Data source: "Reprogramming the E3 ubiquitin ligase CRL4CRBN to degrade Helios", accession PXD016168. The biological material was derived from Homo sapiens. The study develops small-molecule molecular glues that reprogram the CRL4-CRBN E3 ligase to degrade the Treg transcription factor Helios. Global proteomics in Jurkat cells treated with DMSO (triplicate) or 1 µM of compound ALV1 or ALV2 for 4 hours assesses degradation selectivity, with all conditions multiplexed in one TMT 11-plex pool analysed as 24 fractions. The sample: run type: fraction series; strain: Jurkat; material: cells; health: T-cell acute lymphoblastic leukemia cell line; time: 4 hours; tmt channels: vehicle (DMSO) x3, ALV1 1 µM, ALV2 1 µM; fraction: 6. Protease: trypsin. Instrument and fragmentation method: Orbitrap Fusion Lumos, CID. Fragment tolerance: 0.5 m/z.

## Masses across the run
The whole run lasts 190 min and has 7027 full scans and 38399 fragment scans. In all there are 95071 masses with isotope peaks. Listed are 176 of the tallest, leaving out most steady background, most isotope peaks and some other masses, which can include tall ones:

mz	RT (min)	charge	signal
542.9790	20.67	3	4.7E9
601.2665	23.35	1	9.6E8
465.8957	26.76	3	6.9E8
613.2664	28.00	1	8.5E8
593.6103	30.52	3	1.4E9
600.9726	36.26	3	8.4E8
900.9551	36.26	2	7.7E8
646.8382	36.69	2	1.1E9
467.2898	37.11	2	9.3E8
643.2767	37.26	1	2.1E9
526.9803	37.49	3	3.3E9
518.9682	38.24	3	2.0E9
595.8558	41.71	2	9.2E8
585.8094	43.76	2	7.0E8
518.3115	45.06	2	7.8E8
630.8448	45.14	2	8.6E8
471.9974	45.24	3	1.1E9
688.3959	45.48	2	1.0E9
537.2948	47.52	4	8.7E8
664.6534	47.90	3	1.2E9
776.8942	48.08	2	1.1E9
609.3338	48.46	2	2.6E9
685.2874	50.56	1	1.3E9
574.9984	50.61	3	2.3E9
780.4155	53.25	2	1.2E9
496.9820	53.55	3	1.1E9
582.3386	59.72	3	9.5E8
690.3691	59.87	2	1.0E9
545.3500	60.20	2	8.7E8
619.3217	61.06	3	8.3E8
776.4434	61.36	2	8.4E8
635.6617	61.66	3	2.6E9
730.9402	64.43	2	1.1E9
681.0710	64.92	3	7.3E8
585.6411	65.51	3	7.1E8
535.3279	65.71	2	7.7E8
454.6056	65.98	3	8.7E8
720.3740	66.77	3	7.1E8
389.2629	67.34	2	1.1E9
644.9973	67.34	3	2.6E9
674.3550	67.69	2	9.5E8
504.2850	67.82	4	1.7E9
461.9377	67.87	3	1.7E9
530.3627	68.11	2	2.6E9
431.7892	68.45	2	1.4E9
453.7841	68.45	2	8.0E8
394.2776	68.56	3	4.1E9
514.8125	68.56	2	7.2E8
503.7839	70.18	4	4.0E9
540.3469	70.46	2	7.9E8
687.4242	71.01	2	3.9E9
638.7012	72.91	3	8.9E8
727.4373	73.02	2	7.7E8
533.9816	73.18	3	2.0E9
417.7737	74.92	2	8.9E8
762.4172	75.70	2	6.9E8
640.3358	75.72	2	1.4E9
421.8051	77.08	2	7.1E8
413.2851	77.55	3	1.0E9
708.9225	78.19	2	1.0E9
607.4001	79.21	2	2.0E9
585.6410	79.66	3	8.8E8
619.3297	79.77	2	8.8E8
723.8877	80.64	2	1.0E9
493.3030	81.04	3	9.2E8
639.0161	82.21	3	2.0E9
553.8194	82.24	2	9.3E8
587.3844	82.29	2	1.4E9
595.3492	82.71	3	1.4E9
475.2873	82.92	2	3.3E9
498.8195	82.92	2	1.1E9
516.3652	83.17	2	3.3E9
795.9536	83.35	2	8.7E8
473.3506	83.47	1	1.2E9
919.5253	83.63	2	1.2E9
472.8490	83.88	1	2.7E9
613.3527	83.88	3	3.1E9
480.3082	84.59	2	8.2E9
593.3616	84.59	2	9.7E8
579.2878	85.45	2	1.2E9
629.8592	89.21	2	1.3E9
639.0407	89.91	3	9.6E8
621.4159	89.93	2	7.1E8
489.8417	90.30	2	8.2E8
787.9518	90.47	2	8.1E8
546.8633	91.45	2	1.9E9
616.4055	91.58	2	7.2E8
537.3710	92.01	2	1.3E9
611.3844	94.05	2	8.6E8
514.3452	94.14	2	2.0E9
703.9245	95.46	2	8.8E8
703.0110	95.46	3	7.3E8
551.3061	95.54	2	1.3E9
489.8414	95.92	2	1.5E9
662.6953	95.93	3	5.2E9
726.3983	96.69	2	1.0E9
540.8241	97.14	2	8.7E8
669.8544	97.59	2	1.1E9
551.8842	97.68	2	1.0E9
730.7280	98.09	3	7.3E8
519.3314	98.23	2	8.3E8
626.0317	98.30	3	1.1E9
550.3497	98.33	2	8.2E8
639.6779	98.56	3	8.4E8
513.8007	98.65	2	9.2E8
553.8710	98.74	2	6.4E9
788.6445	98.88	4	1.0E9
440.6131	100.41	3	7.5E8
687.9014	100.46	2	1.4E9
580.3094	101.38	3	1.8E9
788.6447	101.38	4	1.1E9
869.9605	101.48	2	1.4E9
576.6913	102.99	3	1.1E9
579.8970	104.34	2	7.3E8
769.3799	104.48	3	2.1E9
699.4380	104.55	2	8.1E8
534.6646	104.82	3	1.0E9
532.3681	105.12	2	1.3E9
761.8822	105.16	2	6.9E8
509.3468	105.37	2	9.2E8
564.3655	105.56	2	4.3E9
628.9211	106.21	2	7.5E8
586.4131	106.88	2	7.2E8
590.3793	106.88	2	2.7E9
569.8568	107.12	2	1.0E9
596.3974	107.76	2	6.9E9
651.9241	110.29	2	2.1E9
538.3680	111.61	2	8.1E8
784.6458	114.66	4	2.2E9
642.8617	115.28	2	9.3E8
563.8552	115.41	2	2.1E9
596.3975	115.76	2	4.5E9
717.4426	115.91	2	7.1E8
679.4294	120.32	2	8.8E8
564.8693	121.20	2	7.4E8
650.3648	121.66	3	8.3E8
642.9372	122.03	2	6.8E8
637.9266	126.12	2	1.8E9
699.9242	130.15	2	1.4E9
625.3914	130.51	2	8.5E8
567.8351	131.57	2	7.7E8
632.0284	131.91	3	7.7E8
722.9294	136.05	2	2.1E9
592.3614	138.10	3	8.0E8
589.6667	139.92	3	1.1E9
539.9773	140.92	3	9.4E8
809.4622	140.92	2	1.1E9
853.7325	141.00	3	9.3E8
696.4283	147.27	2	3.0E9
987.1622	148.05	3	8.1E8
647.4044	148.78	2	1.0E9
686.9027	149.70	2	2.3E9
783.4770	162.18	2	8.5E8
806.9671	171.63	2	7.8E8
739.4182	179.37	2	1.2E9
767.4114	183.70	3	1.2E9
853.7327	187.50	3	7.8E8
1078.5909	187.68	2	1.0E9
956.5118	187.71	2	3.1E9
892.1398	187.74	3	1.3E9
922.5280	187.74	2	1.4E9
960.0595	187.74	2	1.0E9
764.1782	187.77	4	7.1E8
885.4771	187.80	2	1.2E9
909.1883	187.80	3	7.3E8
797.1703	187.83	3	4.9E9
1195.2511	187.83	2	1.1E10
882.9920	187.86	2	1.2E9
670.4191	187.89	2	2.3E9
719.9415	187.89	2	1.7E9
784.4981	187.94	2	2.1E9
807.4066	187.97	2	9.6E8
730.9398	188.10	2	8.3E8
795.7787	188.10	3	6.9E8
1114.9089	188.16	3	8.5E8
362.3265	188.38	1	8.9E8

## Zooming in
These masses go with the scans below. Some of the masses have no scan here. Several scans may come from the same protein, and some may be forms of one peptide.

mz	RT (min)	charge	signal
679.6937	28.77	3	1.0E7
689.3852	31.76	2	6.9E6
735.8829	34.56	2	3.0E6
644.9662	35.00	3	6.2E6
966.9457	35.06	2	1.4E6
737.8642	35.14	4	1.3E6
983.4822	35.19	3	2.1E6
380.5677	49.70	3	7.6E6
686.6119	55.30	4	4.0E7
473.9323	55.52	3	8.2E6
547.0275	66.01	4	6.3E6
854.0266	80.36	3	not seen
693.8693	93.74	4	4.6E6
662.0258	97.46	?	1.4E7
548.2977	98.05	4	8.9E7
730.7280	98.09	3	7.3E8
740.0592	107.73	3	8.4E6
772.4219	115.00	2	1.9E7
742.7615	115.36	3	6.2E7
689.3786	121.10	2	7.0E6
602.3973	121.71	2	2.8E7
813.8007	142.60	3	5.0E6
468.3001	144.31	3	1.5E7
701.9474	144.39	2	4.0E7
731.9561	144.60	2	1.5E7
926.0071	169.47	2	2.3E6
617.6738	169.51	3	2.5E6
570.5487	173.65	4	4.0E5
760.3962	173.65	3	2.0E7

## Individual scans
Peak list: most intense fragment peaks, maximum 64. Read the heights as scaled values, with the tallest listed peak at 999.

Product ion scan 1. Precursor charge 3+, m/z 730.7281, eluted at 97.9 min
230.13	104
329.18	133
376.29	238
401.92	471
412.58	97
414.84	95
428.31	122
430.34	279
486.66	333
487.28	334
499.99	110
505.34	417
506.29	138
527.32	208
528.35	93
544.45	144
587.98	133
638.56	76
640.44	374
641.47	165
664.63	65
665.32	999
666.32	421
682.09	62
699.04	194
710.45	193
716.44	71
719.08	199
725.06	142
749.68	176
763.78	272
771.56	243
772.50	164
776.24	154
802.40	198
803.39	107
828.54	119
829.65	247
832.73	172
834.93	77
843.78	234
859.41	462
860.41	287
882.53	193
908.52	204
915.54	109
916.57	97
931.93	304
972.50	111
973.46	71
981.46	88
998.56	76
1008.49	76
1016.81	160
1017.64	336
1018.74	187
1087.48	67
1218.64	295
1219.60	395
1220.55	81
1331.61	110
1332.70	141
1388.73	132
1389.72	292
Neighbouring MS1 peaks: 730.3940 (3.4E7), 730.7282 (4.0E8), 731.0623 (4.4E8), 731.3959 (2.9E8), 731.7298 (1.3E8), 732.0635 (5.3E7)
Fragment assignments:
376.29 → y1 +K[TMT6plex]
505.34 → y2 +E
665.32 → y3 +C[Carbamidomethyl]
802.40 → y4 +H
401.92 → y4(2+)
859.41 → y5 +G
430.34 → y5(2+)
972.50 → y6 +L
486.66 → y6(2+)
1087.48 → y7 +D
544.45 → y7(2+)
587.98 → y8(2+) +S
638.56 → y9(2+) +T
682.09 → y10(2+) +S
710.45 → y11(2+) +G
776.24 → y12(2+) +M
832.73 → y13(2+) +L
931.93 → y15(2+) +VV
329.18 → b1 +[TMT6plex]-V
428.31 → b2 +V
527.32 → b3 +V
640.44 → b4 +L
771.56 → b5 +M
828.54 → b6 +G
915.54 → b7 +S
1218.64 → b10 +TSD
1331.61 → b11 +L
1388.73 → b12 +G
763.78 → b13(2+) +H
843.78 → b14(2+) +C[Carbamidomethyl]
998.56 → b8-H2O
499.99 → b8-H2O(2+)
725.06 → precursor-H2O(3+)
506.29 → y2 13C
528.35 → b3 13C
641.47 → b4 13C
803.39 → y4 13C
860.41 → y5 13C
973.46 → y6 13C
Candidate peptides: {"[TMT6plex]-VVVLMGSTSDLGHC[Carbamidomethyl]EK[TMT6plex]": "99%"}
Source protein: Bifunctional phosphoribosylaminoimidazole carboxylase/phosphoribosylaminoimidazole succinocarboxamide synthetase (PAICS, P22234)

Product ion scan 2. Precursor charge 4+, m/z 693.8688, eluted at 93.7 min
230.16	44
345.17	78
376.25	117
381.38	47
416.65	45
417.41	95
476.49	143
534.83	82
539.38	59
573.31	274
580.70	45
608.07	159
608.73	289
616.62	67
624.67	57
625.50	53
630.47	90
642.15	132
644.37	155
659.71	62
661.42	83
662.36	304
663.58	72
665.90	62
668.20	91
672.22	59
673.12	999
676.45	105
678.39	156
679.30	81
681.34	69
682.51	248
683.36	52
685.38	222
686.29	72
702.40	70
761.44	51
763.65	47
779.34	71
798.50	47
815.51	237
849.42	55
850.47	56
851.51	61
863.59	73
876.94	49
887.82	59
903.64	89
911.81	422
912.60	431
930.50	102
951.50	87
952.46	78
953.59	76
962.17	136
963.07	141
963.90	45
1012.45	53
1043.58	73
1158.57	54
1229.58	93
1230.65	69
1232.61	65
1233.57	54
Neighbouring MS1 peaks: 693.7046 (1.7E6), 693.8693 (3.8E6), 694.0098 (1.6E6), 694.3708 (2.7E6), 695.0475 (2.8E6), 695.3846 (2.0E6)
Fragment assignments:
798.50 → y15(2+)
911.81 → y17(2+) +PE
608.07 → y17(3+)
962.17 → y18(2+) +T
678.39 → b4
779.34 → b5 +T
850.47 → b6 +A
951.50 → b7 +T
476.49 → b7(2+)
849.42 → y8-NH3
761.44 → b5-H2O
679.30 → b4 13C
Candidate peptides: {"[TMT6plex]-LTAYTATPEAIYGTSHVAISPSHR": "90%"}
Source protein: Leucine--tRNA ligase, mitochondrial (LARS2, Q15031)

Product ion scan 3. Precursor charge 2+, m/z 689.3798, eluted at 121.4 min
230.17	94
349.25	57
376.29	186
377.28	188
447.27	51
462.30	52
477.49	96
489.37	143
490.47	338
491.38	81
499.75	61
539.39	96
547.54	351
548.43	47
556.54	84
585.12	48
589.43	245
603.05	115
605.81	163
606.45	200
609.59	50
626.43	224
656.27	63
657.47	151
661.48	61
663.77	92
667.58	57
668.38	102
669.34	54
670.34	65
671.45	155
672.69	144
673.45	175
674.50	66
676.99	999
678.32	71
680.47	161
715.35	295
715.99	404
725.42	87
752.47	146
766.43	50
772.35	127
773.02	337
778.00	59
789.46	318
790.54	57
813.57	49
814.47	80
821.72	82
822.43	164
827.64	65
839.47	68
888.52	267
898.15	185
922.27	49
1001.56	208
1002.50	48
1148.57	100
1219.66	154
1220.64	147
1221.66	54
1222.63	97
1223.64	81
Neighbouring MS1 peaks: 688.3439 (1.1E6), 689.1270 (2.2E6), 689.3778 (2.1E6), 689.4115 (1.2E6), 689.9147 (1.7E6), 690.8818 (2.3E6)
Fragment assignments: none made
Candidate peptides: none found

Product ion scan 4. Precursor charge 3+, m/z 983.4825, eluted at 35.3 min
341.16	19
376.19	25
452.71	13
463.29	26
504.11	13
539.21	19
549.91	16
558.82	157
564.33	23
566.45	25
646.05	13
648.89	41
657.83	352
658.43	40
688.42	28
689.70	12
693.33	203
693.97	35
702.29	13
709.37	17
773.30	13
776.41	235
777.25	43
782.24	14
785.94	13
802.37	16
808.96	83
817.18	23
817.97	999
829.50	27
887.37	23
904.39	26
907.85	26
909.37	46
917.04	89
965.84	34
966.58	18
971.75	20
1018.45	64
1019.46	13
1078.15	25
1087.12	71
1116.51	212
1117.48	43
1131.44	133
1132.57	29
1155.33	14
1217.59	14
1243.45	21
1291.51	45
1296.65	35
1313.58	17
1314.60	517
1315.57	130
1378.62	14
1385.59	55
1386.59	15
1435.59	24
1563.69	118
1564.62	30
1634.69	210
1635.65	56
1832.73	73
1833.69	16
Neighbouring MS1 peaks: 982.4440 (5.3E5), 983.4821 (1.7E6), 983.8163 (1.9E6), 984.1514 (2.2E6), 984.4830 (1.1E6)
Fragment assignments:
376.19 → y1 +K[TMT6plex]
463.29 → y2 +S
564.33 → y3 +T
776.41 → y5 +PD
904.39 → y6 +Q
1116.51 → y8 +PD
558.82 → y8(2+)
1217.59 → y9 +T
1314.60 → y10 +P
657.83 → y10(2+)
1385.59 → y11 +A
693.33 → y11(2+)
829.50 → y14(2+) +SGQ
909.37 → y15(2+) +C[Carbamidomethyl]
688.42 → b5
802.37 → b6 +N
1018.45 → b8 +SE
1291.51 → b10 +IC[Carbamidomethyl]
1378.62 → b11 +S
1435.59 → b12 +G
1563.69 → b13 +Q
1634.69 → b14 +A
817.97 → b14(2+)
1832.73 → b16 +PT
917.04 → b16(2+)
1087.12 → b19(2+) +PDQ
1243.45 → b22(2+) +PDT
887.37 → y6-NH3
808.96 → b14-H2O(2+)
907.85 → b16-H2O(2+)
1078.15 → b19-H2O(2+)
1131.44 → b9 or y19(2+)
777.25 → y5 13C
1117.48 → y8 13C
1315.57 → y10 13C
1386.59 → y11 13C
1564.62 → b13 13C
1635.65 → b14 13C
1833.69 → b16 13C
Candidate peptides: {"[TMT6plex]-GATTQNSEIC[Carbamidomethyl]SGQAPTPDQPDTSK[TMT6plex]": "99%"}
Source protein: Twinkle mtDNA helicase (TWNK, Q96RR1)

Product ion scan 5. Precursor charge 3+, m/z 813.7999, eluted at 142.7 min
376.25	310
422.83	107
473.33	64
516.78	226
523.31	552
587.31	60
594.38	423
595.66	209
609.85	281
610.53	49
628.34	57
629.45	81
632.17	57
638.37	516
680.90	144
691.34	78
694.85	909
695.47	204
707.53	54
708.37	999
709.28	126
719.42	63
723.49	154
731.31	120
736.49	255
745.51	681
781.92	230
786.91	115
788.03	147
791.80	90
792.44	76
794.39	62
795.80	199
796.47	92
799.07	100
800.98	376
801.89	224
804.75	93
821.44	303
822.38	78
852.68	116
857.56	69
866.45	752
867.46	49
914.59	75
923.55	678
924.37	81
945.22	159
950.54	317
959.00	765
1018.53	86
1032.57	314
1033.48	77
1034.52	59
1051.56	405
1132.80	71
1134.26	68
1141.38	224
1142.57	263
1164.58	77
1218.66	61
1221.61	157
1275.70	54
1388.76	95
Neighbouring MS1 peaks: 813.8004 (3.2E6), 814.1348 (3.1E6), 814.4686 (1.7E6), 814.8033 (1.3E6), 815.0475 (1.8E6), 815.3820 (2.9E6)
Fragment assignments:
376.25 → y1 +K[TMT6plex]
523.31 → y2 +F
594.38 → y3 +A
708.37 → y4 +N
821.44 → y5 +I
950.54 → y6 +E
1051.56 → y7 +T
1164.58 → y8 +L
1221.61 → y9 +G
587.31 → b1 +[TMT6plex]-K[TMT6plex]
422.83 → b3(2+) +QE
473.33 → b4(2+) +T
516.78 → b5(2+) +S
1218.66 → b6 +W
609.85 → b6(2+)
1275.70 → b7 +G
638.37 → b7(2+)
1388.76 → b8 +L
694.85 → b8(2+)
745.51 → b9(2+) +T
866.45 → b11(2+) +EI
923.55 → b12(2+) +N
959.00 → b13(2+) +A
691.34 → y4-NH3
629.45 → b7-H2O(2+)
736.49 → b9-H2O(2+)
800.98 → b10-H2O(2+)
857.56 → b11-H2O(2+)
914.59 → b12-H2O(2+)
1032.57 → b5 or b14(2+)
709.28 → y4 13C
822.38 → y5 13C
Candidate peptides: {"[TMT6plex]-K[TMT6plex]QETSWGLTEINAFK[TMT6plex]": "99%"}
Source protein: Peroxisomal ATPase PEX1 (PEX1, O43933)

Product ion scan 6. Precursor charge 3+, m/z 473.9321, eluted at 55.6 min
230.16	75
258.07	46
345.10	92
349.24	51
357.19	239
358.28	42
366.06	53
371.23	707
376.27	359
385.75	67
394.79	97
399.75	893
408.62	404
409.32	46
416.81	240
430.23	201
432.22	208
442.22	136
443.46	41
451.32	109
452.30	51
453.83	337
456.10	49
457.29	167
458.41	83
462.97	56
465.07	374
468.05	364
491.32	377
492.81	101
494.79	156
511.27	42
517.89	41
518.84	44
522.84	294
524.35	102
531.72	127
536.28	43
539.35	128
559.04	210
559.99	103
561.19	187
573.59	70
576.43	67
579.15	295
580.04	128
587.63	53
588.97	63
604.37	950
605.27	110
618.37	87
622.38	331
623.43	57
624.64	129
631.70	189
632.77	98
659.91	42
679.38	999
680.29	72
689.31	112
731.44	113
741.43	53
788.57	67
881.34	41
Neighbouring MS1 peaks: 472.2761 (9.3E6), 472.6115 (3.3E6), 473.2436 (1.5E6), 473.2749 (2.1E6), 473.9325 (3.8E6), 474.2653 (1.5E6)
Fragment assignments:
376.27 → y1 +K[TMT6plex]
491.32 → y2 +D
622.38 → y3 +M
679.38 → y4 +G
408.62 → y5(2+) +H
457.29 → b2 +[TMT6plex]-NL
604.37 → b3 +F
741.43 → b4 +H
371.23 → b4(2+)
399.75 → b5(2+) +G
465.07 → b6(2+) +M
522.84 → b7(2+) +D
576.43 → a3
468.05 → precursor-H2O(3+)
605.27 → b3 13C
623.43 → y3 13C
680.29 → y4 13C
Candidate peptides: {"[TMT6plex]-NLFHGMDK[TMT6plex]": "99%"}
Source protein: Eukaryotic translation initiation factor 3 subunit M (EIF3M, Q7L2H7)

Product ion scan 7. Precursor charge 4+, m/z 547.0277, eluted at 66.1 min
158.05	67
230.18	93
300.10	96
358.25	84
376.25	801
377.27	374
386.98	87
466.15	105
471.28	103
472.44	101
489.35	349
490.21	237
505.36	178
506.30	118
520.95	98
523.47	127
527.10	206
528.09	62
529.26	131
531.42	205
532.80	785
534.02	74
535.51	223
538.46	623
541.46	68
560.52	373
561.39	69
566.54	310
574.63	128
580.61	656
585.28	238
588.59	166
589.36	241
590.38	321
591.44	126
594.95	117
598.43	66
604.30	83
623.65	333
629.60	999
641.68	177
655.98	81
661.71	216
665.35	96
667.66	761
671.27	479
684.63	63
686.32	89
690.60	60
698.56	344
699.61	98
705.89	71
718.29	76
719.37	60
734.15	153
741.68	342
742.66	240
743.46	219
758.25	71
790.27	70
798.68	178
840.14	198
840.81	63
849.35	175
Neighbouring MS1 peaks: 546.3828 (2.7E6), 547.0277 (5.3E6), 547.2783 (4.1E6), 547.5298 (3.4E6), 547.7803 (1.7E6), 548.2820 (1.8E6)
Fragment assignments: none made
Candidate peptides: unassigned

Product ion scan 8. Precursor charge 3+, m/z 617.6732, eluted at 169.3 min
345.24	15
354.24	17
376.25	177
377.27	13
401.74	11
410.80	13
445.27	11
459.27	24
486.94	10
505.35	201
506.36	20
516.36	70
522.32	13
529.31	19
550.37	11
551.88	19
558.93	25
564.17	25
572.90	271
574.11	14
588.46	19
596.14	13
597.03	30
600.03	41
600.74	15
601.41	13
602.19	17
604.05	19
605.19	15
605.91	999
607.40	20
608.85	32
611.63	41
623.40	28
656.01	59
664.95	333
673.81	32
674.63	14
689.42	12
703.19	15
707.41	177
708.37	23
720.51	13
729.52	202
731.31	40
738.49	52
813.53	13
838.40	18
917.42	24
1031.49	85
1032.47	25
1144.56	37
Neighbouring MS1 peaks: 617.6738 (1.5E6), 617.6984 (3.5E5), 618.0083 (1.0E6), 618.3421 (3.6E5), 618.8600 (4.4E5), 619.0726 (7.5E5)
Fragment assignments:
376.25 → y1 +K[TMT6plex]
505.35 → y2 +E
707.41 → y4 +TT
731.31 → b4
917.42 → b5 +W
1031.49 → b6 +N
516.36 → b6(2+)
1144.56 → b7 +L
572.90 → b7(2+)
623.40 → b8(2+) +T
673.81 → b9(2+) +T
738.49 → b10(2+) +E
664.95 → b9-H2O(2+)
729.52 → b10-H2O(2+)
611.63 → precursor-H2O(3+)
377.27 → y1 13C
506.36 → y2 13C
708.37 → y4 13C
1032.47 → b6 13C
Candidate peptides: {"[TMT6plex]-WISDWNLTTEK[TMT6plex]": "99%"}
Source protein: Eukaryotic translation initiation factor 3 subunit M (EIF3M, Q7L2H7)

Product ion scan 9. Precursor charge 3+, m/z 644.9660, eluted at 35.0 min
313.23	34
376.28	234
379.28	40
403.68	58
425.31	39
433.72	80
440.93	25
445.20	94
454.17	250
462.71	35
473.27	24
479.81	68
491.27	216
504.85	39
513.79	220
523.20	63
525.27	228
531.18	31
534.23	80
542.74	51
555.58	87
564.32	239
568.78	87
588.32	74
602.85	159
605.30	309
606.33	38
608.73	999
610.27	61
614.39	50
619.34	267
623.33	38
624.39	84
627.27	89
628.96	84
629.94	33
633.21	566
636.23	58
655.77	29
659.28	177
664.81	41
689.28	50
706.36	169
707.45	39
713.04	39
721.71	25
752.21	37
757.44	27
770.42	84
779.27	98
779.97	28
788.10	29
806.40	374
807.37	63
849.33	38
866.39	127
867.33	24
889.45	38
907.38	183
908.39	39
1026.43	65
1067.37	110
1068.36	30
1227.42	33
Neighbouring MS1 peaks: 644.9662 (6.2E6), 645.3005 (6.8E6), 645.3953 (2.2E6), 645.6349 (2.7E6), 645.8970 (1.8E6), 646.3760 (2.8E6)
Fragment assignments:
376.28 → y1 +K[TMT6plex]
491.27 → y2 +D
605.30 → y3 +N
706.36 → y4 +T
866.39 → y5 +C[Carbamidomethyl]
433.72 → y5(2+)
1026.43 → y6 +C[Carbamidomethyl]
513.79 → y6(2+)
564.32 → y7(2+) +T
531.18 → b3 +[TMT6plex]-DAD
659.28 → b5 +GA
806.40 → b6 +F
403.68 → b6(2+)
907.38 → b7 +T
454.17 → b7(2+)
1067.37 → b8 +C[Carbamidomethyl]
534.23 → b8(2+)
1227.42 → b9 +C[Carbamidomethyl]
614.39 → b9(2+)
779.27 → b12(2+) +TND
473.27 → y2-H2O
849.33 → y5-NH3
628.96 → y8-H2O(2+)
445.20 → b7-H2O(2+)
525.27 → b8-H2O(2+)
655.77 → b10-H2O(2+)
770.42 → b12-H2O(2+)
606.33 → y3 13C
707.45 → y4 13C
807.37 → b6 13C
867.33 → y5 13C
908.39 → b7 13C
1068.36 → b8 13C
Candidate peptides: {"[TMT6plex]-DADGAFTC[Carbamidomethyl]C[Carbamidomethyl]TNDK[TMT6plex]": "99%"}
Source protein: Protein FAM117A (FAM117A, Q9C073)

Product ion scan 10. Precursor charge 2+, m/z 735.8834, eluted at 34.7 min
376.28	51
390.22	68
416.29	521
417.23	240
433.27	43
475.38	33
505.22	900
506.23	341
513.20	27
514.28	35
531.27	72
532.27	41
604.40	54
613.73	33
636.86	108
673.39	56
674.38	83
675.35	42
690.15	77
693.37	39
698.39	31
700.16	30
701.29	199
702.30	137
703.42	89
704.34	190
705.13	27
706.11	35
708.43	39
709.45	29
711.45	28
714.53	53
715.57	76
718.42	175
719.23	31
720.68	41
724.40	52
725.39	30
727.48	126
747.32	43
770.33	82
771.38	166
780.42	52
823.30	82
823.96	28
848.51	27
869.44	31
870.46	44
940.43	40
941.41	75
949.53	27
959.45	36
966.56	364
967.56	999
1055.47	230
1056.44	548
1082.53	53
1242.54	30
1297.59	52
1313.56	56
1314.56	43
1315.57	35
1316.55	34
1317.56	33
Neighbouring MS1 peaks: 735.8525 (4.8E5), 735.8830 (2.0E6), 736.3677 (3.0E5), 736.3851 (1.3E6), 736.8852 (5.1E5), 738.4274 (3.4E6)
Fragment assignments:
416.29 → y4
531.27 → y5 +N[Deamidated]
770.33 → y8 +PAA
966.56 → y10 +PV
390.22 → b1 +[TMT6plex]-C[Carbamidomethyl]
505.22 → b2 +D
701.29 → b4 +PV
940.43 → b7 +PAA
1055.47 → b8 +N[Deamidated]
513.20 → y5-H2O
514.28 → y5-NH3
949.53 → y10-NH3
780.42 → b5-H2O
506.23 → b2 13C
Candidate peptides: {"[TMT6plex]-C[Carbamidomethyl]DPVPAAN[Deamidated]GAIR": "99%"}
Source protein: E3 ubiquitin-protein ligase TRIM33 (TRIM33, Q9UPN9)

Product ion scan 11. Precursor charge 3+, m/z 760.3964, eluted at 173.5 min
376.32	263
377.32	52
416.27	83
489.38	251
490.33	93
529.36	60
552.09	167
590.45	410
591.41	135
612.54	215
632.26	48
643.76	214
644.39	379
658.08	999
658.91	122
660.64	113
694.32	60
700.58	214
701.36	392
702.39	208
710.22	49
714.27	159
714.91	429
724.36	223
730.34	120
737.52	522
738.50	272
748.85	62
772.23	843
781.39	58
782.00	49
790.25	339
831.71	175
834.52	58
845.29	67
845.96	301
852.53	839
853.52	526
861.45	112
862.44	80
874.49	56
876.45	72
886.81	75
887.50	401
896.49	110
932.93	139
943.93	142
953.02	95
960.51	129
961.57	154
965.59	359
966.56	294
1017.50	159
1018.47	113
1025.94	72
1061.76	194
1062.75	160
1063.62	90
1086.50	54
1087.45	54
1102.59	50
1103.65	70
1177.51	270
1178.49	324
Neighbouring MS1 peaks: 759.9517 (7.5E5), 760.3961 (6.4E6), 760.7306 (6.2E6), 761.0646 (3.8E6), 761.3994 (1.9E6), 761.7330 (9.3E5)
Fragment assignments:
376.32 → y1 +K[TMT6plex]
489.38 → y2 +L
590.45 → y3 +T
737.52 → y4 +F
852.53 → y5 +D
965.59 → y6 +L
1102.59 → y7 +H
552.09 → y7(2+)
660.64 → y9(2+) +GC[Carbamidomethyl]
790.25 → y11(2+) +C[Carbamidomethyl]V
932.93 → y14(2+) +IGD
416.27 → b1 +[TMT6plex]-W
529.36 → b2 +I
701.36 → b4 +GD
861.45 → b5 +C[Carbamidomethyl]
960.51 → b6 +V
1017.50 → b7 +G
1177.51 → b8 +C[Carbamidomethyl]
658.08 → b9(2+) +H
714.27 → b10(2+) +L
772.23 → b11(2+) +D
845.29 → b12(2+) +F
834.52 → y5-H2O
377.32 → y1 13C
490.33 → y2 13C
591.41 → y3 13C
702.39 → b4 13C
738.50 → y4 13C
853.52 → y5 13C
862.44 → b5 13C
1018.47 → b7 13C
Candidate peptides: {"[TMT6plex]-WIGDC[Carbamidomethyl]VGC[Carbamidomethyl]HLDFTLK[TMT6plex]": "99%"}
Source protein: Leucine--tRNA ligase, mitochondrial (LARS2, Q15031)

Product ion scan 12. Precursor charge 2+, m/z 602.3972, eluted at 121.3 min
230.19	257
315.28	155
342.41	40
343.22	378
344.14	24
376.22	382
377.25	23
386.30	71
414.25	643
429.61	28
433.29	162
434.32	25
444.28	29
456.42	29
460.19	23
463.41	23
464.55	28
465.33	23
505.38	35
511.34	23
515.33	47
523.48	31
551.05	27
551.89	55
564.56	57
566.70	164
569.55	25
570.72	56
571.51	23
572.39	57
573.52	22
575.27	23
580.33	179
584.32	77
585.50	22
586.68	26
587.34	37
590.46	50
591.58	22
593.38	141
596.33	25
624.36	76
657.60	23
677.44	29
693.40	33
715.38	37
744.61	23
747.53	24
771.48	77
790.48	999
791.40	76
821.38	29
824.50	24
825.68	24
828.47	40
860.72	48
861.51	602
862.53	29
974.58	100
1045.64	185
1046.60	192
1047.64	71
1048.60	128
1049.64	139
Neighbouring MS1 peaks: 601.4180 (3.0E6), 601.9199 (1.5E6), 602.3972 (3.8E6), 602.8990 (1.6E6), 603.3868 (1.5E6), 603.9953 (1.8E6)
Fragment assignments:
376.22 → y1 +K[TMT6plex]
433.29 → y2 +G
580.33 → y3 +F
693.40 → y4 +I
790.48 → y5 +P
861.51 → y6 +A
343.22 → b1 +[TMT6plex]-I
414.25 → b2 +A
511.34 → b3 +P
624.36 → b4 +I
771.48 → b5 +F
828.47 → b6 +G
315.28 → a1
386.30 → a2
593.38 → precursor-H2O(2+)
377.25 → y1 13C
434.32 → y2 13C
791.40 → y5 13C
862.53 → y6 13C
Candidate peptides: {"[TMT6plex]-IAPIFGK[TMT6plex]": "90%"}
Source protein: Transmembrane protein 185B (TMEM185B, Q9H7F4)

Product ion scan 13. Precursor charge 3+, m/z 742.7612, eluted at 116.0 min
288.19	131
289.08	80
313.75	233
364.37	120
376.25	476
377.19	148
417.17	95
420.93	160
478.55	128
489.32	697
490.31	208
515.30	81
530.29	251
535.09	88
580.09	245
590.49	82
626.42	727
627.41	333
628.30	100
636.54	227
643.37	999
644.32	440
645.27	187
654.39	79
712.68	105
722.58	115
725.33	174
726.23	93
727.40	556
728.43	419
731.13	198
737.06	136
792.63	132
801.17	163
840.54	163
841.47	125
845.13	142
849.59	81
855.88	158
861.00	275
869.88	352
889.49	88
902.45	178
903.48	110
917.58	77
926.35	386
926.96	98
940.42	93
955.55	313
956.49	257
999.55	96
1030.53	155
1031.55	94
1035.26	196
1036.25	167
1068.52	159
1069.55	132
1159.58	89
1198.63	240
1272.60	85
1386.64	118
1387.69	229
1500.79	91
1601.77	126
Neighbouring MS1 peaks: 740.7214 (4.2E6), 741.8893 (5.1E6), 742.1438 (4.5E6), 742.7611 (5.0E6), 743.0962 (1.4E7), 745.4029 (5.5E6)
Fragment assignments:
376.25 → y1 +K[TMT6plex]
489.32 → y2 +L
626.42 → y3 +H
313.75 → y3(2+)
727.40 → y4 +T
364.37 → y4(2+)
840.54 → y5 +L
420.93 → y5(2+)
955.55 → y6 +D
478.55 → y6(2+)
1068.52 → y7 +L
535.09 → y7(2+)
792.63 → y11(2+)
530.29 → b3 +[TMT6plex]-TQA
643.37 → b4 +I
902.45 → b6 +VC[Carbamidomethyl]
1030.53 → b7 +Q
580.09 → b8(2+) +Q
636.54 → b9(2+) +L
1386.64 → b10 +D
801.17 → b12(2+) +LT
869.88 → b13(2+) +H
926.35 → b14(2+) +L
725.33 → b5-NH3
737.06 → precursor-H2O(3+)
377.19 → y1 13C
490.31 → y2 13C
627.41 → y3 13C
644.32 → b4 13C
726.23 → b5-NH3 13C
903.48 → b6 13C
1031.55 → b7 13C
1069.55 → y7 13C
Candidate peptides: {"[TMT6plex]-TQAIVC[Carbamidomethyl]QQLDLTHLK[TMT6plex]": "99%"}
Source protein: ATP-binding cassette sub-family E member 1 (ABCE1, P61221)

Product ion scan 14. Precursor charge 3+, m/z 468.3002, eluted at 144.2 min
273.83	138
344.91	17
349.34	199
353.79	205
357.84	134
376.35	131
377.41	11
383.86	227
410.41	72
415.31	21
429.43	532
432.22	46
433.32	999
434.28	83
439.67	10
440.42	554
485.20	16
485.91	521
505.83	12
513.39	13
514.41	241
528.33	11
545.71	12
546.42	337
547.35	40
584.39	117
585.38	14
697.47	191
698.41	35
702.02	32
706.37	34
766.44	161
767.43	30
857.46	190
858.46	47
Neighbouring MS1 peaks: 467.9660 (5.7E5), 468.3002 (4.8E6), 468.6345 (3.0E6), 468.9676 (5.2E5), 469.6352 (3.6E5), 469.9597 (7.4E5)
Fragment assignments:
376.35 → y1 +K[TMT6plex]
433.32 → y2 +G
546.42 → y3 +L
273.83 → y3(2+)
706.37 → y4 +C[Carbamidomethyl]
353.79 → y4(2+)
410.41 → y5(2+) +L
513.39 → b3 +[TMT6plex]-VAL
584.39 → b4 +A
697.47 → b5 +L
349.34 → b5(2+)
857.46 → b6 +C[Carbamidomethyl]
429.43 → b6(2+)
485.91 → b7(2+) +L
514.41 → b8(2+) +G
415.31 → y2-H2O
377.41 → y1 13C
434.28 → y2 13C
547.35 → y3 13C
585.38 → b4 13C
698.41 → b5 13C
858.46 → b6 13C
Candidate peptides: {"[TMT6plex]-VALALC[Carbamidomethyl]LGK[TMT6plex]": "99%"}
Source protein: ATP-binding cassette sub-family E member 1 (ABCE1, P61221)

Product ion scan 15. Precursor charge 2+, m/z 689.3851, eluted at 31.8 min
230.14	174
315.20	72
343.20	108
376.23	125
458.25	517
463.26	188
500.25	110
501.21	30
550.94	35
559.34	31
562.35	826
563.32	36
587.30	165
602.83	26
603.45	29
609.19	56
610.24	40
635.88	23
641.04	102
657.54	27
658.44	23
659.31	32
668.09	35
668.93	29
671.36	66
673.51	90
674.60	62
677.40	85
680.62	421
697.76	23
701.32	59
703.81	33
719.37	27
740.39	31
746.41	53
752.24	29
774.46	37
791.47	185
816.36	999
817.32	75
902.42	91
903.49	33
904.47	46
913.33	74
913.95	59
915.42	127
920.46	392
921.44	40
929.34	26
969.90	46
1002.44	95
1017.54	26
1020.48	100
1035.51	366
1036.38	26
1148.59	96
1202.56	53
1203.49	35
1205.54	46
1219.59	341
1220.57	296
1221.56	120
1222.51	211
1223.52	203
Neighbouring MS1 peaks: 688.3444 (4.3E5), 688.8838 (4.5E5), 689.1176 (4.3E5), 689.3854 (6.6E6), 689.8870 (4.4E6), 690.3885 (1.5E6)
Fragment assignments:
376.23 → y1 +K[TMT6plex]
463.26 → y2 +S
562.35 → y3 +V
677.40 → y4 +D
791.47 → y5 +N
920.46 → y6 +E
1035.51 → y7 +D
343.20 → b1 +[TMT6plex]-I
458.25 → b2 +D
587.30 → b3 +E
701.32 → b4 +N
816.36 → b5 +D
915.42 → b6 +V
1002.44 → b7 +S
659.31 → y4-H2O
774.46 → y5-NH3
902.42 → y6-H2O
1017.54 → y7-H2O
315.20 → a1
559.34 → a3
680.62 → precursor-H2O(2+)
563.32 → y3 13C
817.32 → b5 13C
921.44 → y6 13C
1036.38 → y7 13C
Candidate peptides: {"[TMT6plex]-IDENDVSK[TMT6plex]": "99%"}
Source protein: Mediator of RNA polymerase II transcription subunit 14 (MED14, O60244)

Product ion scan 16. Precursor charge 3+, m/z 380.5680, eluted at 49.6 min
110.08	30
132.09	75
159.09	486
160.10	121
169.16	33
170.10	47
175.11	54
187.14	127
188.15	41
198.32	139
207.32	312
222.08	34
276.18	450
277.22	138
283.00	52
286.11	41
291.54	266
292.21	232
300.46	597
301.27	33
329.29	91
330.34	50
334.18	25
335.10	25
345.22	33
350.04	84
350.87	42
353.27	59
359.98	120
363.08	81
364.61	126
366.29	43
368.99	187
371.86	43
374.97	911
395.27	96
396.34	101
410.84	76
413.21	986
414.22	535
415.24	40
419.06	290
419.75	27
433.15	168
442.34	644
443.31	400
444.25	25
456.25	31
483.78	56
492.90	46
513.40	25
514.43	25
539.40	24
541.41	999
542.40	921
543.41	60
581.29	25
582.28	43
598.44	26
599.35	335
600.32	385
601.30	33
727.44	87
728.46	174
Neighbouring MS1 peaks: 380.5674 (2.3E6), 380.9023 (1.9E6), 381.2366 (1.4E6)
Fragment assignments:
175.11 → y1 +R
276.18 → y2 +T
413.21 → y3 +H
207.32 → y3(2+)
599.35 → y4 +W
300.46 → y4(2+)
350.04 → y5(2+) +V
329.29 → b1 +[TMT6plex]-V
442.34 → b2 +L
541.41 → b3 +V
727.44 → b4 +W
364.61 → b4(2+)
433.15 → b5(2+) +H
395.27 → y3-H2O
581.29 → y4-H2O
513.40 → a3
374.97 → precursor-H2O(3+)
110.08 → imm. H
159.09 → imm. W
Candidate peptides: {"[TMT6plex]-VLVWHTR": "99%"}
Source protein: Galactosylgalactosylxylosylprotein 3-beta-glucuronosyltransferase 3 (B3GAT3, O94766) (or a close relative)

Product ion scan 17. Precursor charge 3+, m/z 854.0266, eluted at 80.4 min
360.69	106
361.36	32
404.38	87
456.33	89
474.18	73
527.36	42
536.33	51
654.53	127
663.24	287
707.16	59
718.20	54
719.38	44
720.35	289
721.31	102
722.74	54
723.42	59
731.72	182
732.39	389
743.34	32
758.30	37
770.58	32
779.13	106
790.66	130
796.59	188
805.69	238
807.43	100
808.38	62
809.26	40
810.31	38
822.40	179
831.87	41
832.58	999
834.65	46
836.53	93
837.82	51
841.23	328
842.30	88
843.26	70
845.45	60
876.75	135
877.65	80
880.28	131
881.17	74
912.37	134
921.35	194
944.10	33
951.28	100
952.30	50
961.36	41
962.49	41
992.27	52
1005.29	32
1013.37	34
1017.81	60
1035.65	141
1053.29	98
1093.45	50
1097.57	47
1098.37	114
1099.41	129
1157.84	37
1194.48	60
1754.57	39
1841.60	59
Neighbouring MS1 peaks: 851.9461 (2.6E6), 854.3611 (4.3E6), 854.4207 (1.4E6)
Fragment assignments:
536.33 → y2 +C[Carbamidomethyl]K[TMT6plex]
720.35 → y4 +PS
360.69 → y4(2+)
807.43 → y5 +S
404.38 → y5(2+)
1099.41 → y7 +EY
663.24 → y9(2+) +PE
805.69 → y11(2+) +FH
841.23 → y12(2+) +A
876.75 → y13(2+) +A
1035.65 → y16(2+) +SC[Carbamidomethyl]A
1194.48 → y19(2+) +DSD
809.26 → b7
880.28 → b8 +A
951.28 → b9 +A
1098.37 → b10 +F
1013.37 → b18(2+)
831.87 → y12-H2O(2+)
731.72 → b13(2+) or y10(2+)
790.66 → y19-H2O(3+) or y19-NH3(3+)
796.59 → y19(3+) or y11-H2O(2+)
721.31 → y4 13C
808.38 → y5 13C
881.17 → b8 13C
952.30 → b9 13C
Candidate peptides: {"[Acetyl]-MDSDSC[Carbamidomethyl]AAAFHPEEYSPSC[Carbamidomethyl]K[TMT6plex]": "99%"}
Source protein: PHD finger protein 13 (PHF13, Q86YI8)

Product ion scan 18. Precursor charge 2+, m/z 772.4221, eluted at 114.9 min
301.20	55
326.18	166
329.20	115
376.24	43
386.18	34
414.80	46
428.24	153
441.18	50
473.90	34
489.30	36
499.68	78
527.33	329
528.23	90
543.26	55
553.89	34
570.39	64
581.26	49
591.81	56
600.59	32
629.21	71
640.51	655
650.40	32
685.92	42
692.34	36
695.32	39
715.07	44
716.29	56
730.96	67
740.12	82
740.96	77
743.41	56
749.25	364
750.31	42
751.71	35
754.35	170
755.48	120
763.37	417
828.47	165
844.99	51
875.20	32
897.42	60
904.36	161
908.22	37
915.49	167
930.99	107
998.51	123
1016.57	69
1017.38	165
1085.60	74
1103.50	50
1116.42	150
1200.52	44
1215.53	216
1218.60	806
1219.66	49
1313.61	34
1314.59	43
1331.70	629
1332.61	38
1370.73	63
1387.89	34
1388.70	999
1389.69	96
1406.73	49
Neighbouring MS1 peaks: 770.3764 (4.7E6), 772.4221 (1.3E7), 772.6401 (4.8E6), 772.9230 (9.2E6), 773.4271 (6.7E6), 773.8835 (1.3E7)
Against scan 1, this peptide measures about 646.33 Da lighter. The peaks in common include that scan's b2, b3, b4, b6, b7, b10, b11 and b12. Moved by the same mass: scan 1's y6 to 326.18 (y3 here), y7 to 441.18 (y4 here).
Fragment assignments:
326.18 → y3 +LGH
441.18 → y4 +D
528.23 → y5 +S
629.21 → y6 +T
716.29 → y7 +S
904.36 → y9 +MG
1017.38 → y10 +L
1116.42 → y11 +V
1215.53 → y12 +V
329.20 → b1 +[TMT6plex]-V
428.24 → b2 +V
527.33 → b3 +V
640.51 → b4 +L
828.47 → b6 +MG
915.49 → b7 +S
1016.57 → b8 +T
1103.50 → b9 +S
1218.60 → b10 +D
1331.70 → b11 +L
1388.70 → b12 +G
897.42 → b7-H2O
998.51 → b8-H2O
1085.60 → b9-H2O
1200.52 → b10-H2O
1313.61 → b11-H2O
1370.73 → b12-H2O
301.20 → a1
743.41 → a5
763.37 → precursor-H2O(2+)
1219.66 → b10 13C
1332.61 → b11 13C
1389.69 → b12 13C
Candidate peptides: {"[TMT6plex]-VVVLMGSTSDLGH": "99%"}
Source protein: Bifunctional phosphoribosylaminoimidazole carboxylase/phosphoribosylaminoimidazole succinocarboxamide synthetase (PAICS, P22234)

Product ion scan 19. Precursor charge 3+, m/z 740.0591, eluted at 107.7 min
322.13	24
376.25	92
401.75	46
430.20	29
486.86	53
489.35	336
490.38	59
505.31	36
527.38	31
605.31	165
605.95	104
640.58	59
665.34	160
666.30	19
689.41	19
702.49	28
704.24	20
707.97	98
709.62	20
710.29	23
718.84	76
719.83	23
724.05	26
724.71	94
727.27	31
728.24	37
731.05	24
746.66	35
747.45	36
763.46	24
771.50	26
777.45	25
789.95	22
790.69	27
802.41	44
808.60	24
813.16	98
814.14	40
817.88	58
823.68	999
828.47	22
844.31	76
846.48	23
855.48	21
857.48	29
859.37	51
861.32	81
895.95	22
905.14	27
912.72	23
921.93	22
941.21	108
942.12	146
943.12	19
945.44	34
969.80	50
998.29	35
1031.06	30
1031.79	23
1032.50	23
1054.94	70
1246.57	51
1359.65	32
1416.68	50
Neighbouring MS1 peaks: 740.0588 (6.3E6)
Fragment assignments:
376.25 → y1 +K[TMT6plex]
505.31 → y2 +E
665.34 → y3 +C[Carbamidomethyl]
802.41 → y4 +H
401.75 → y4(2+)
859.37 → y5 +G
430.20 → y5(2+)
486.86 → y6(2+) +L
724.71 → y11(2+)
789.95 → y12(2+) +M
846.48 → y13(2+) +L
895.95 → y14(2+) +V
945.44 → y15(2+) +V
527.38 → b3 +[TMT6plex]-VVV
640.58 → b4 +L
771.50 → b5 +M
828.47 → b6 +G
1246.57 → b10
1359.65 → b11 +L
1416.68 → b12 +G
777.45 → b13(2+) +H
857.48 → b14(2+) +C[Carbamidomethyl]
921.93 → b15(2+) +E
666.30 → y3 13C
Candidate peptides: {"[TMT6plex]-VVVLMGS[Formyl]TSDLGHC[Carbamidomethyl]EK[TMT6plex]": "40%", "[TMT6plex]-VVVLMGSTS[Formyl]DLGHC[Carbamidomethyl]EK[TMT6plex]": "35%", "[TMT6plex]-VVVLMGST[Formyl]SDLGHC[Carbamidomethyl]EK[TMT6plex]": "15%"}
Source protein: Bifunctional phosphoribosylaminoimidazole carboxylase/phosphoribosylaminoimidazole succinocarboxamide synthetase (PAICS, P22234)

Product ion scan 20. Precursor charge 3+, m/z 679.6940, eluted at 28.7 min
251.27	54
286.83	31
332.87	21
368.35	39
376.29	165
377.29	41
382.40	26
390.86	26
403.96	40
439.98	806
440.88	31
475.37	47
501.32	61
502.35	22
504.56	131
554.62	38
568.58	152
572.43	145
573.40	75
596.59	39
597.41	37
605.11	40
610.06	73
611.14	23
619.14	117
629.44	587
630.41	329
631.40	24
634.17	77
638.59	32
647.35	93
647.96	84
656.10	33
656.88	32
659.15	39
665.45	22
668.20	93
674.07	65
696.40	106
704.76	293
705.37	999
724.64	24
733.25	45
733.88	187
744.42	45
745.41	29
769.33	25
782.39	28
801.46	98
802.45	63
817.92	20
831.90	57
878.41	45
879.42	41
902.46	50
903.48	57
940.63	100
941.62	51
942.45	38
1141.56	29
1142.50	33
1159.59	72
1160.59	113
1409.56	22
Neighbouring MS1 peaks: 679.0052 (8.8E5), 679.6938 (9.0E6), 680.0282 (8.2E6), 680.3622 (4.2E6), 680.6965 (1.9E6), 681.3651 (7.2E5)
Fragment assignments:
376.29 → y1 +K[TMT6plex]
475.37 → y2 +V
572.43 → y3 +P
286.83 → y3(2+)
629.44 → y4 +G
744.42 → y5 +D
801.46 → y6 +G
902.46 → y7 +T
1159.59 → y9 +EQ
501.32 → b2 +[TMT6plex]-RD
251.27 → b2(2+)
332.87 → b3(2+) +Y
382.40 → b4(2+) +V
878.41 → b5 +D
439.98 → b5(2+)
504.56 → b6(2+) +E
568.58 → b7(2+) +Q
619.14 → b8(2+) +T
704.76 → b10(2+) +GD
647.35 → b9(2+) or b3-NH3
377.29 → y1 13C
502.35 → b2 13C
802.45 → y6 13C
Candidate peptides: {"[TMT6plex]-RDYVDEQTGDGPVK[TMT6plex]": "99%"}
Source protein: Syndetin (VPS50, Q96JG6)

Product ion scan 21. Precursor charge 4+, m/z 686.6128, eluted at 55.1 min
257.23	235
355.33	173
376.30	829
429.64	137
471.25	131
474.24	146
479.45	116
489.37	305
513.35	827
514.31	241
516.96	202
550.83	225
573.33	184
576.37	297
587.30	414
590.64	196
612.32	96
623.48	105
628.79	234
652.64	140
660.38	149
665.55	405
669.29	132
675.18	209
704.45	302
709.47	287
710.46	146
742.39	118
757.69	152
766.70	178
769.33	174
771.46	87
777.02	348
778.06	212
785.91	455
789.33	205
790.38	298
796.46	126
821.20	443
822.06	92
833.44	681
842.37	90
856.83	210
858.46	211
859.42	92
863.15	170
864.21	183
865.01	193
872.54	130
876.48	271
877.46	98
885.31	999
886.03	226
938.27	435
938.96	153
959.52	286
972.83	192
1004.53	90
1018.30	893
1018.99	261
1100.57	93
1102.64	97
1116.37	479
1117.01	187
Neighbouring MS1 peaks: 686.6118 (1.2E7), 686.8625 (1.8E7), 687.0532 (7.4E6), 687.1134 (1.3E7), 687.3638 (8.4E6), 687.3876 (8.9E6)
Fragment assignments:
376.30 → y1 +K[TMT6plex]
513.35 → y2 +H
257.23 → y2(2+)
612.32 → y3 +V
709.47 → y4 +P
355.33 → y4(2+)
821.20 → y12(2+)
856.83 → y13(2+) +A
885.31 → y14(2+) +G
590.64 → y14(3+)
652.64 → y16(3+) +SV
474.24 → b2 +[TMT6plex]-ED
573.33 → b3 +V
660.38 → b4 +S
789.33 → b5 +E
876.48 → b6 +S
766.70 → b13(2+)
938.27 → b16(2+) +PVF
1018.30 → b17(2+) +C[Carbamidomethyl]
1116.37 → b19(2+) +PV
771.46 → b5-H2O
858.46 → b6-H2O
514.31 → y2 13C
710.46 → y4 13C
859.42 → b6-H2O 13C
877.46 → b6 13C
Candidate peptides: {"[TMT6plex]-EDVSESVGASGQRPVFC[Carbamidomethyl]PVHK[TMT6plex]": "99%"}
Source protein: E3 ubiquitin-protein ligase TRIM33 (TRIM33, Q9UPN9)

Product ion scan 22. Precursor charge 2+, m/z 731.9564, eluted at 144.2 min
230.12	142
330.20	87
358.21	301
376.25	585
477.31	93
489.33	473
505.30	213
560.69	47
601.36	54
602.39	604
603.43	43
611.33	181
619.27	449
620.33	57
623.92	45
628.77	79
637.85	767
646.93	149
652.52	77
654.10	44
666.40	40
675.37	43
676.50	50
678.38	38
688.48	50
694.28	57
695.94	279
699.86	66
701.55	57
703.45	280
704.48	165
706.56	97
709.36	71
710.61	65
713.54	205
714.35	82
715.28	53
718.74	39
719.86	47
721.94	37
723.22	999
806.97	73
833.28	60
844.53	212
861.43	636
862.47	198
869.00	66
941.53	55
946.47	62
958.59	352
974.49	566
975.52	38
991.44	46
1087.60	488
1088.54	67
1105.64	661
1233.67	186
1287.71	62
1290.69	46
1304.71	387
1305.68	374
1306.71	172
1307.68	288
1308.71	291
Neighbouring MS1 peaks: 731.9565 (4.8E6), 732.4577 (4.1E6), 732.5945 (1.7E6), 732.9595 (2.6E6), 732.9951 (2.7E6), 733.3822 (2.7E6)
Fragment assignments:
376.25 → y1 +K[TMT6plex]
489.33 → y2 +I
602.39 → y3 +I
844.53 → y5 +LE
958.59 → y6 +N
1105.64 → y7 +F
358.21 → b1 +[TMT6plex]-Q
505.30 → b2 +F
619.27 → b3 +N
861.43 → b5 +LE
974.49 → b6 +I
1087.60 → b7 +I
713.54 → y4-H2O
941.53 → y6-NH3
601.36 → b3-H2O
330.20 → a1
477.31 → a2
946.47 → a6
723.22 → precursor-H2O(2+)
603.43 → y3 13C
620.33 → b3 13C
862.47 → b5 13C
975.52 → b6 13C
Candidate peptides: {"[TMT6plex]-QFNLEIIK[TMT6plex]": "99%"}
Source protein: Protein furry homolog-like (FRYL, O94915)

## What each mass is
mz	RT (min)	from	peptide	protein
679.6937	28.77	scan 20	[TMT6plex]-RDYVDEQTGDGPVK[TMT6plex]	VPS50
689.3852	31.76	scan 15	[TMT6plex]-IDENDVSK[TMT6plex]	MED14
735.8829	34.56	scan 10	[TMT6plex]-C[Carbamidomethyl]DPVPAAN[Deamidated]GAIR	TRIM33
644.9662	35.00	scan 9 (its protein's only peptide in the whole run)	[TMT6plex]-DADGAFTC[Carbamidomethyl]C[Carbamidomethyl]TNDK[TMT6plex]	FAM117A (rests on one peptide)
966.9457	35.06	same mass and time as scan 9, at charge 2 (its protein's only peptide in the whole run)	[TMT6plex]-DADGAFTC[Carbamidomethyl]C[Carbamidomethyl]TNDK[TMT6plex]	FAM117A (rests on one peptide)
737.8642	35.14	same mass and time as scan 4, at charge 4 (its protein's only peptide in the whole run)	[TMT6plex]-GATTQNSEIC[Carbamidomethyl]SGQAPTPDQPDTSK[TMT6plex]	TWNK (rests on one peptide)
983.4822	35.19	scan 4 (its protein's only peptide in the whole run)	[TMT6plex]-GATTQNSEIC[Carbamidomethyl]SGQAPTPDQPDTSK[TMT6plex]	TWNK (rests on one peptide)
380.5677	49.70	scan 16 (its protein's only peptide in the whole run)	[TMT6plex]-VLVWHTR	B3GAT3 (or a close relative) (rests on one peptide)
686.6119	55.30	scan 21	[TMT6plex]-EDVSESVGASGQRPVFC[Carbamidomethyl]PVHK[TMT6plex]	TRIM33
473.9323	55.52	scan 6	[TMT6plex]-NLFHGMDK[TMT6plex]	EIF3M
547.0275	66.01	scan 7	unassigned	-
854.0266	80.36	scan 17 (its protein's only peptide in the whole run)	[Acetyl]-MDSDSC[Carbamidomethyl]AAAFHPEEYSPSC[Carbamidomethyl]K[TMT6plex]	PHF13 (rests on one peptide)
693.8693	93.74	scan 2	[TMT6plex]-LTAYTATPEAIYGTSHVAISPSHR	LARS2
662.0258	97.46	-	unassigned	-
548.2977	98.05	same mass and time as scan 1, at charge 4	[TMT6plex]-VVVLMGSTSDLGHC[Carbamidomethyl]EK[TMT6plex]	PAICS
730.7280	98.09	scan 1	[TMT6plex]-VVVLMGSTSDLGHC[Carbamidomethyl]EK[TMT6plex]	PAICS
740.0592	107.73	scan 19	[TMT6plex]-VVVLMGS[Formyl]TSDLGHC[Carbamidomethyl]EK[TMT6plex] (site uncertain)	PAICS
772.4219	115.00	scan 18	[TMT6plex]-VVVLMGSTSDLGH	PAICS
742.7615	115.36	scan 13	[TMT6plex]-TQAIVC[Carbamidomethyl]QQLDLTHLK[TMT6plex]	ABCE1
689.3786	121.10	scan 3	unassigned	-
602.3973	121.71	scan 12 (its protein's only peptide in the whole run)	[TMT6plex]-IAPIFGK[TMT6plex]	TMEM185B (rests on one peptide)
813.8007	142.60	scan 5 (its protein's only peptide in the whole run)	[TMT6plex]-K[TMT6plex]QETSWGLTEINAFK[TMT6plex]	PEX1 (rests on one peptide)
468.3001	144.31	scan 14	[TMT6plex]-VALALC[Carbamidomethyl]LGK[TMT6plex]	ABCE1
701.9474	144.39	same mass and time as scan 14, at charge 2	[TMT6plex]-VALALC[Carbamidomethyl]LGK[TMT6plex]	ABCE1
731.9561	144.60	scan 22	[TMT6plex]-QFNLEIIK[TMT6plex]	FRYL
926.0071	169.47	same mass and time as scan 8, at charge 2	[TMT6plex]-WISDWNLTTEK[TMT6plex]	EIF3M
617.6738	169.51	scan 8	[TMT6plex]-WISDWNLTTEK[TMT6plex]	EIF3M
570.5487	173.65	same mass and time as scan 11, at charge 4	[TMT6plex]-WIGDC[Carbamidomethyl]VGC[Carbamidomethyl]HLDFTLK[TMT6plex]	LARS2
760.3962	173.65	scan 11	[TMT6plex]-WIGDC[Carbamidomethyl]VGC[Carbamidomethyl]HLDFTLK[TMT6plex]	LARS2

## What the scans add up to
- Scans 1, 18 and 19: 2 peptides of Bifunctional phosphoribosylaminoimidazole carboxylase/phosphoribosylaminoimidazole succinocarboxamide synthetase (PAICS, P22234). These scans cover residues 268-283 of its 425 residues.
- Scans 2 and 11: 2 peptides of Leucine--tRNA ligase, mitochondrial (LARS2, Q15031). These scans cover residues 272-286 and 296-319 of its 903 residues.
- Scans 6 and 8: 2 peptides of Eukaryotic translation initiation factor 3 subunit M (EIF3M, Q7L2H7). These scans cover residues 108-115 and 150-160 of its 374 residues.
- Scans 10 and 21: 2 peptides of E3 ubiquitin-protein ligase TRIM33 (TRIM33, Q9UPN9). These scans cover residues 260-280 and 447-458 of its 1127 residues.
- Scans 13 and 14: 2 peptides of ATP-binding cassette sub-family E member 1 (ABCE1, P61221). These scans cover residues 196-210 and 470-478 of its 599 residues.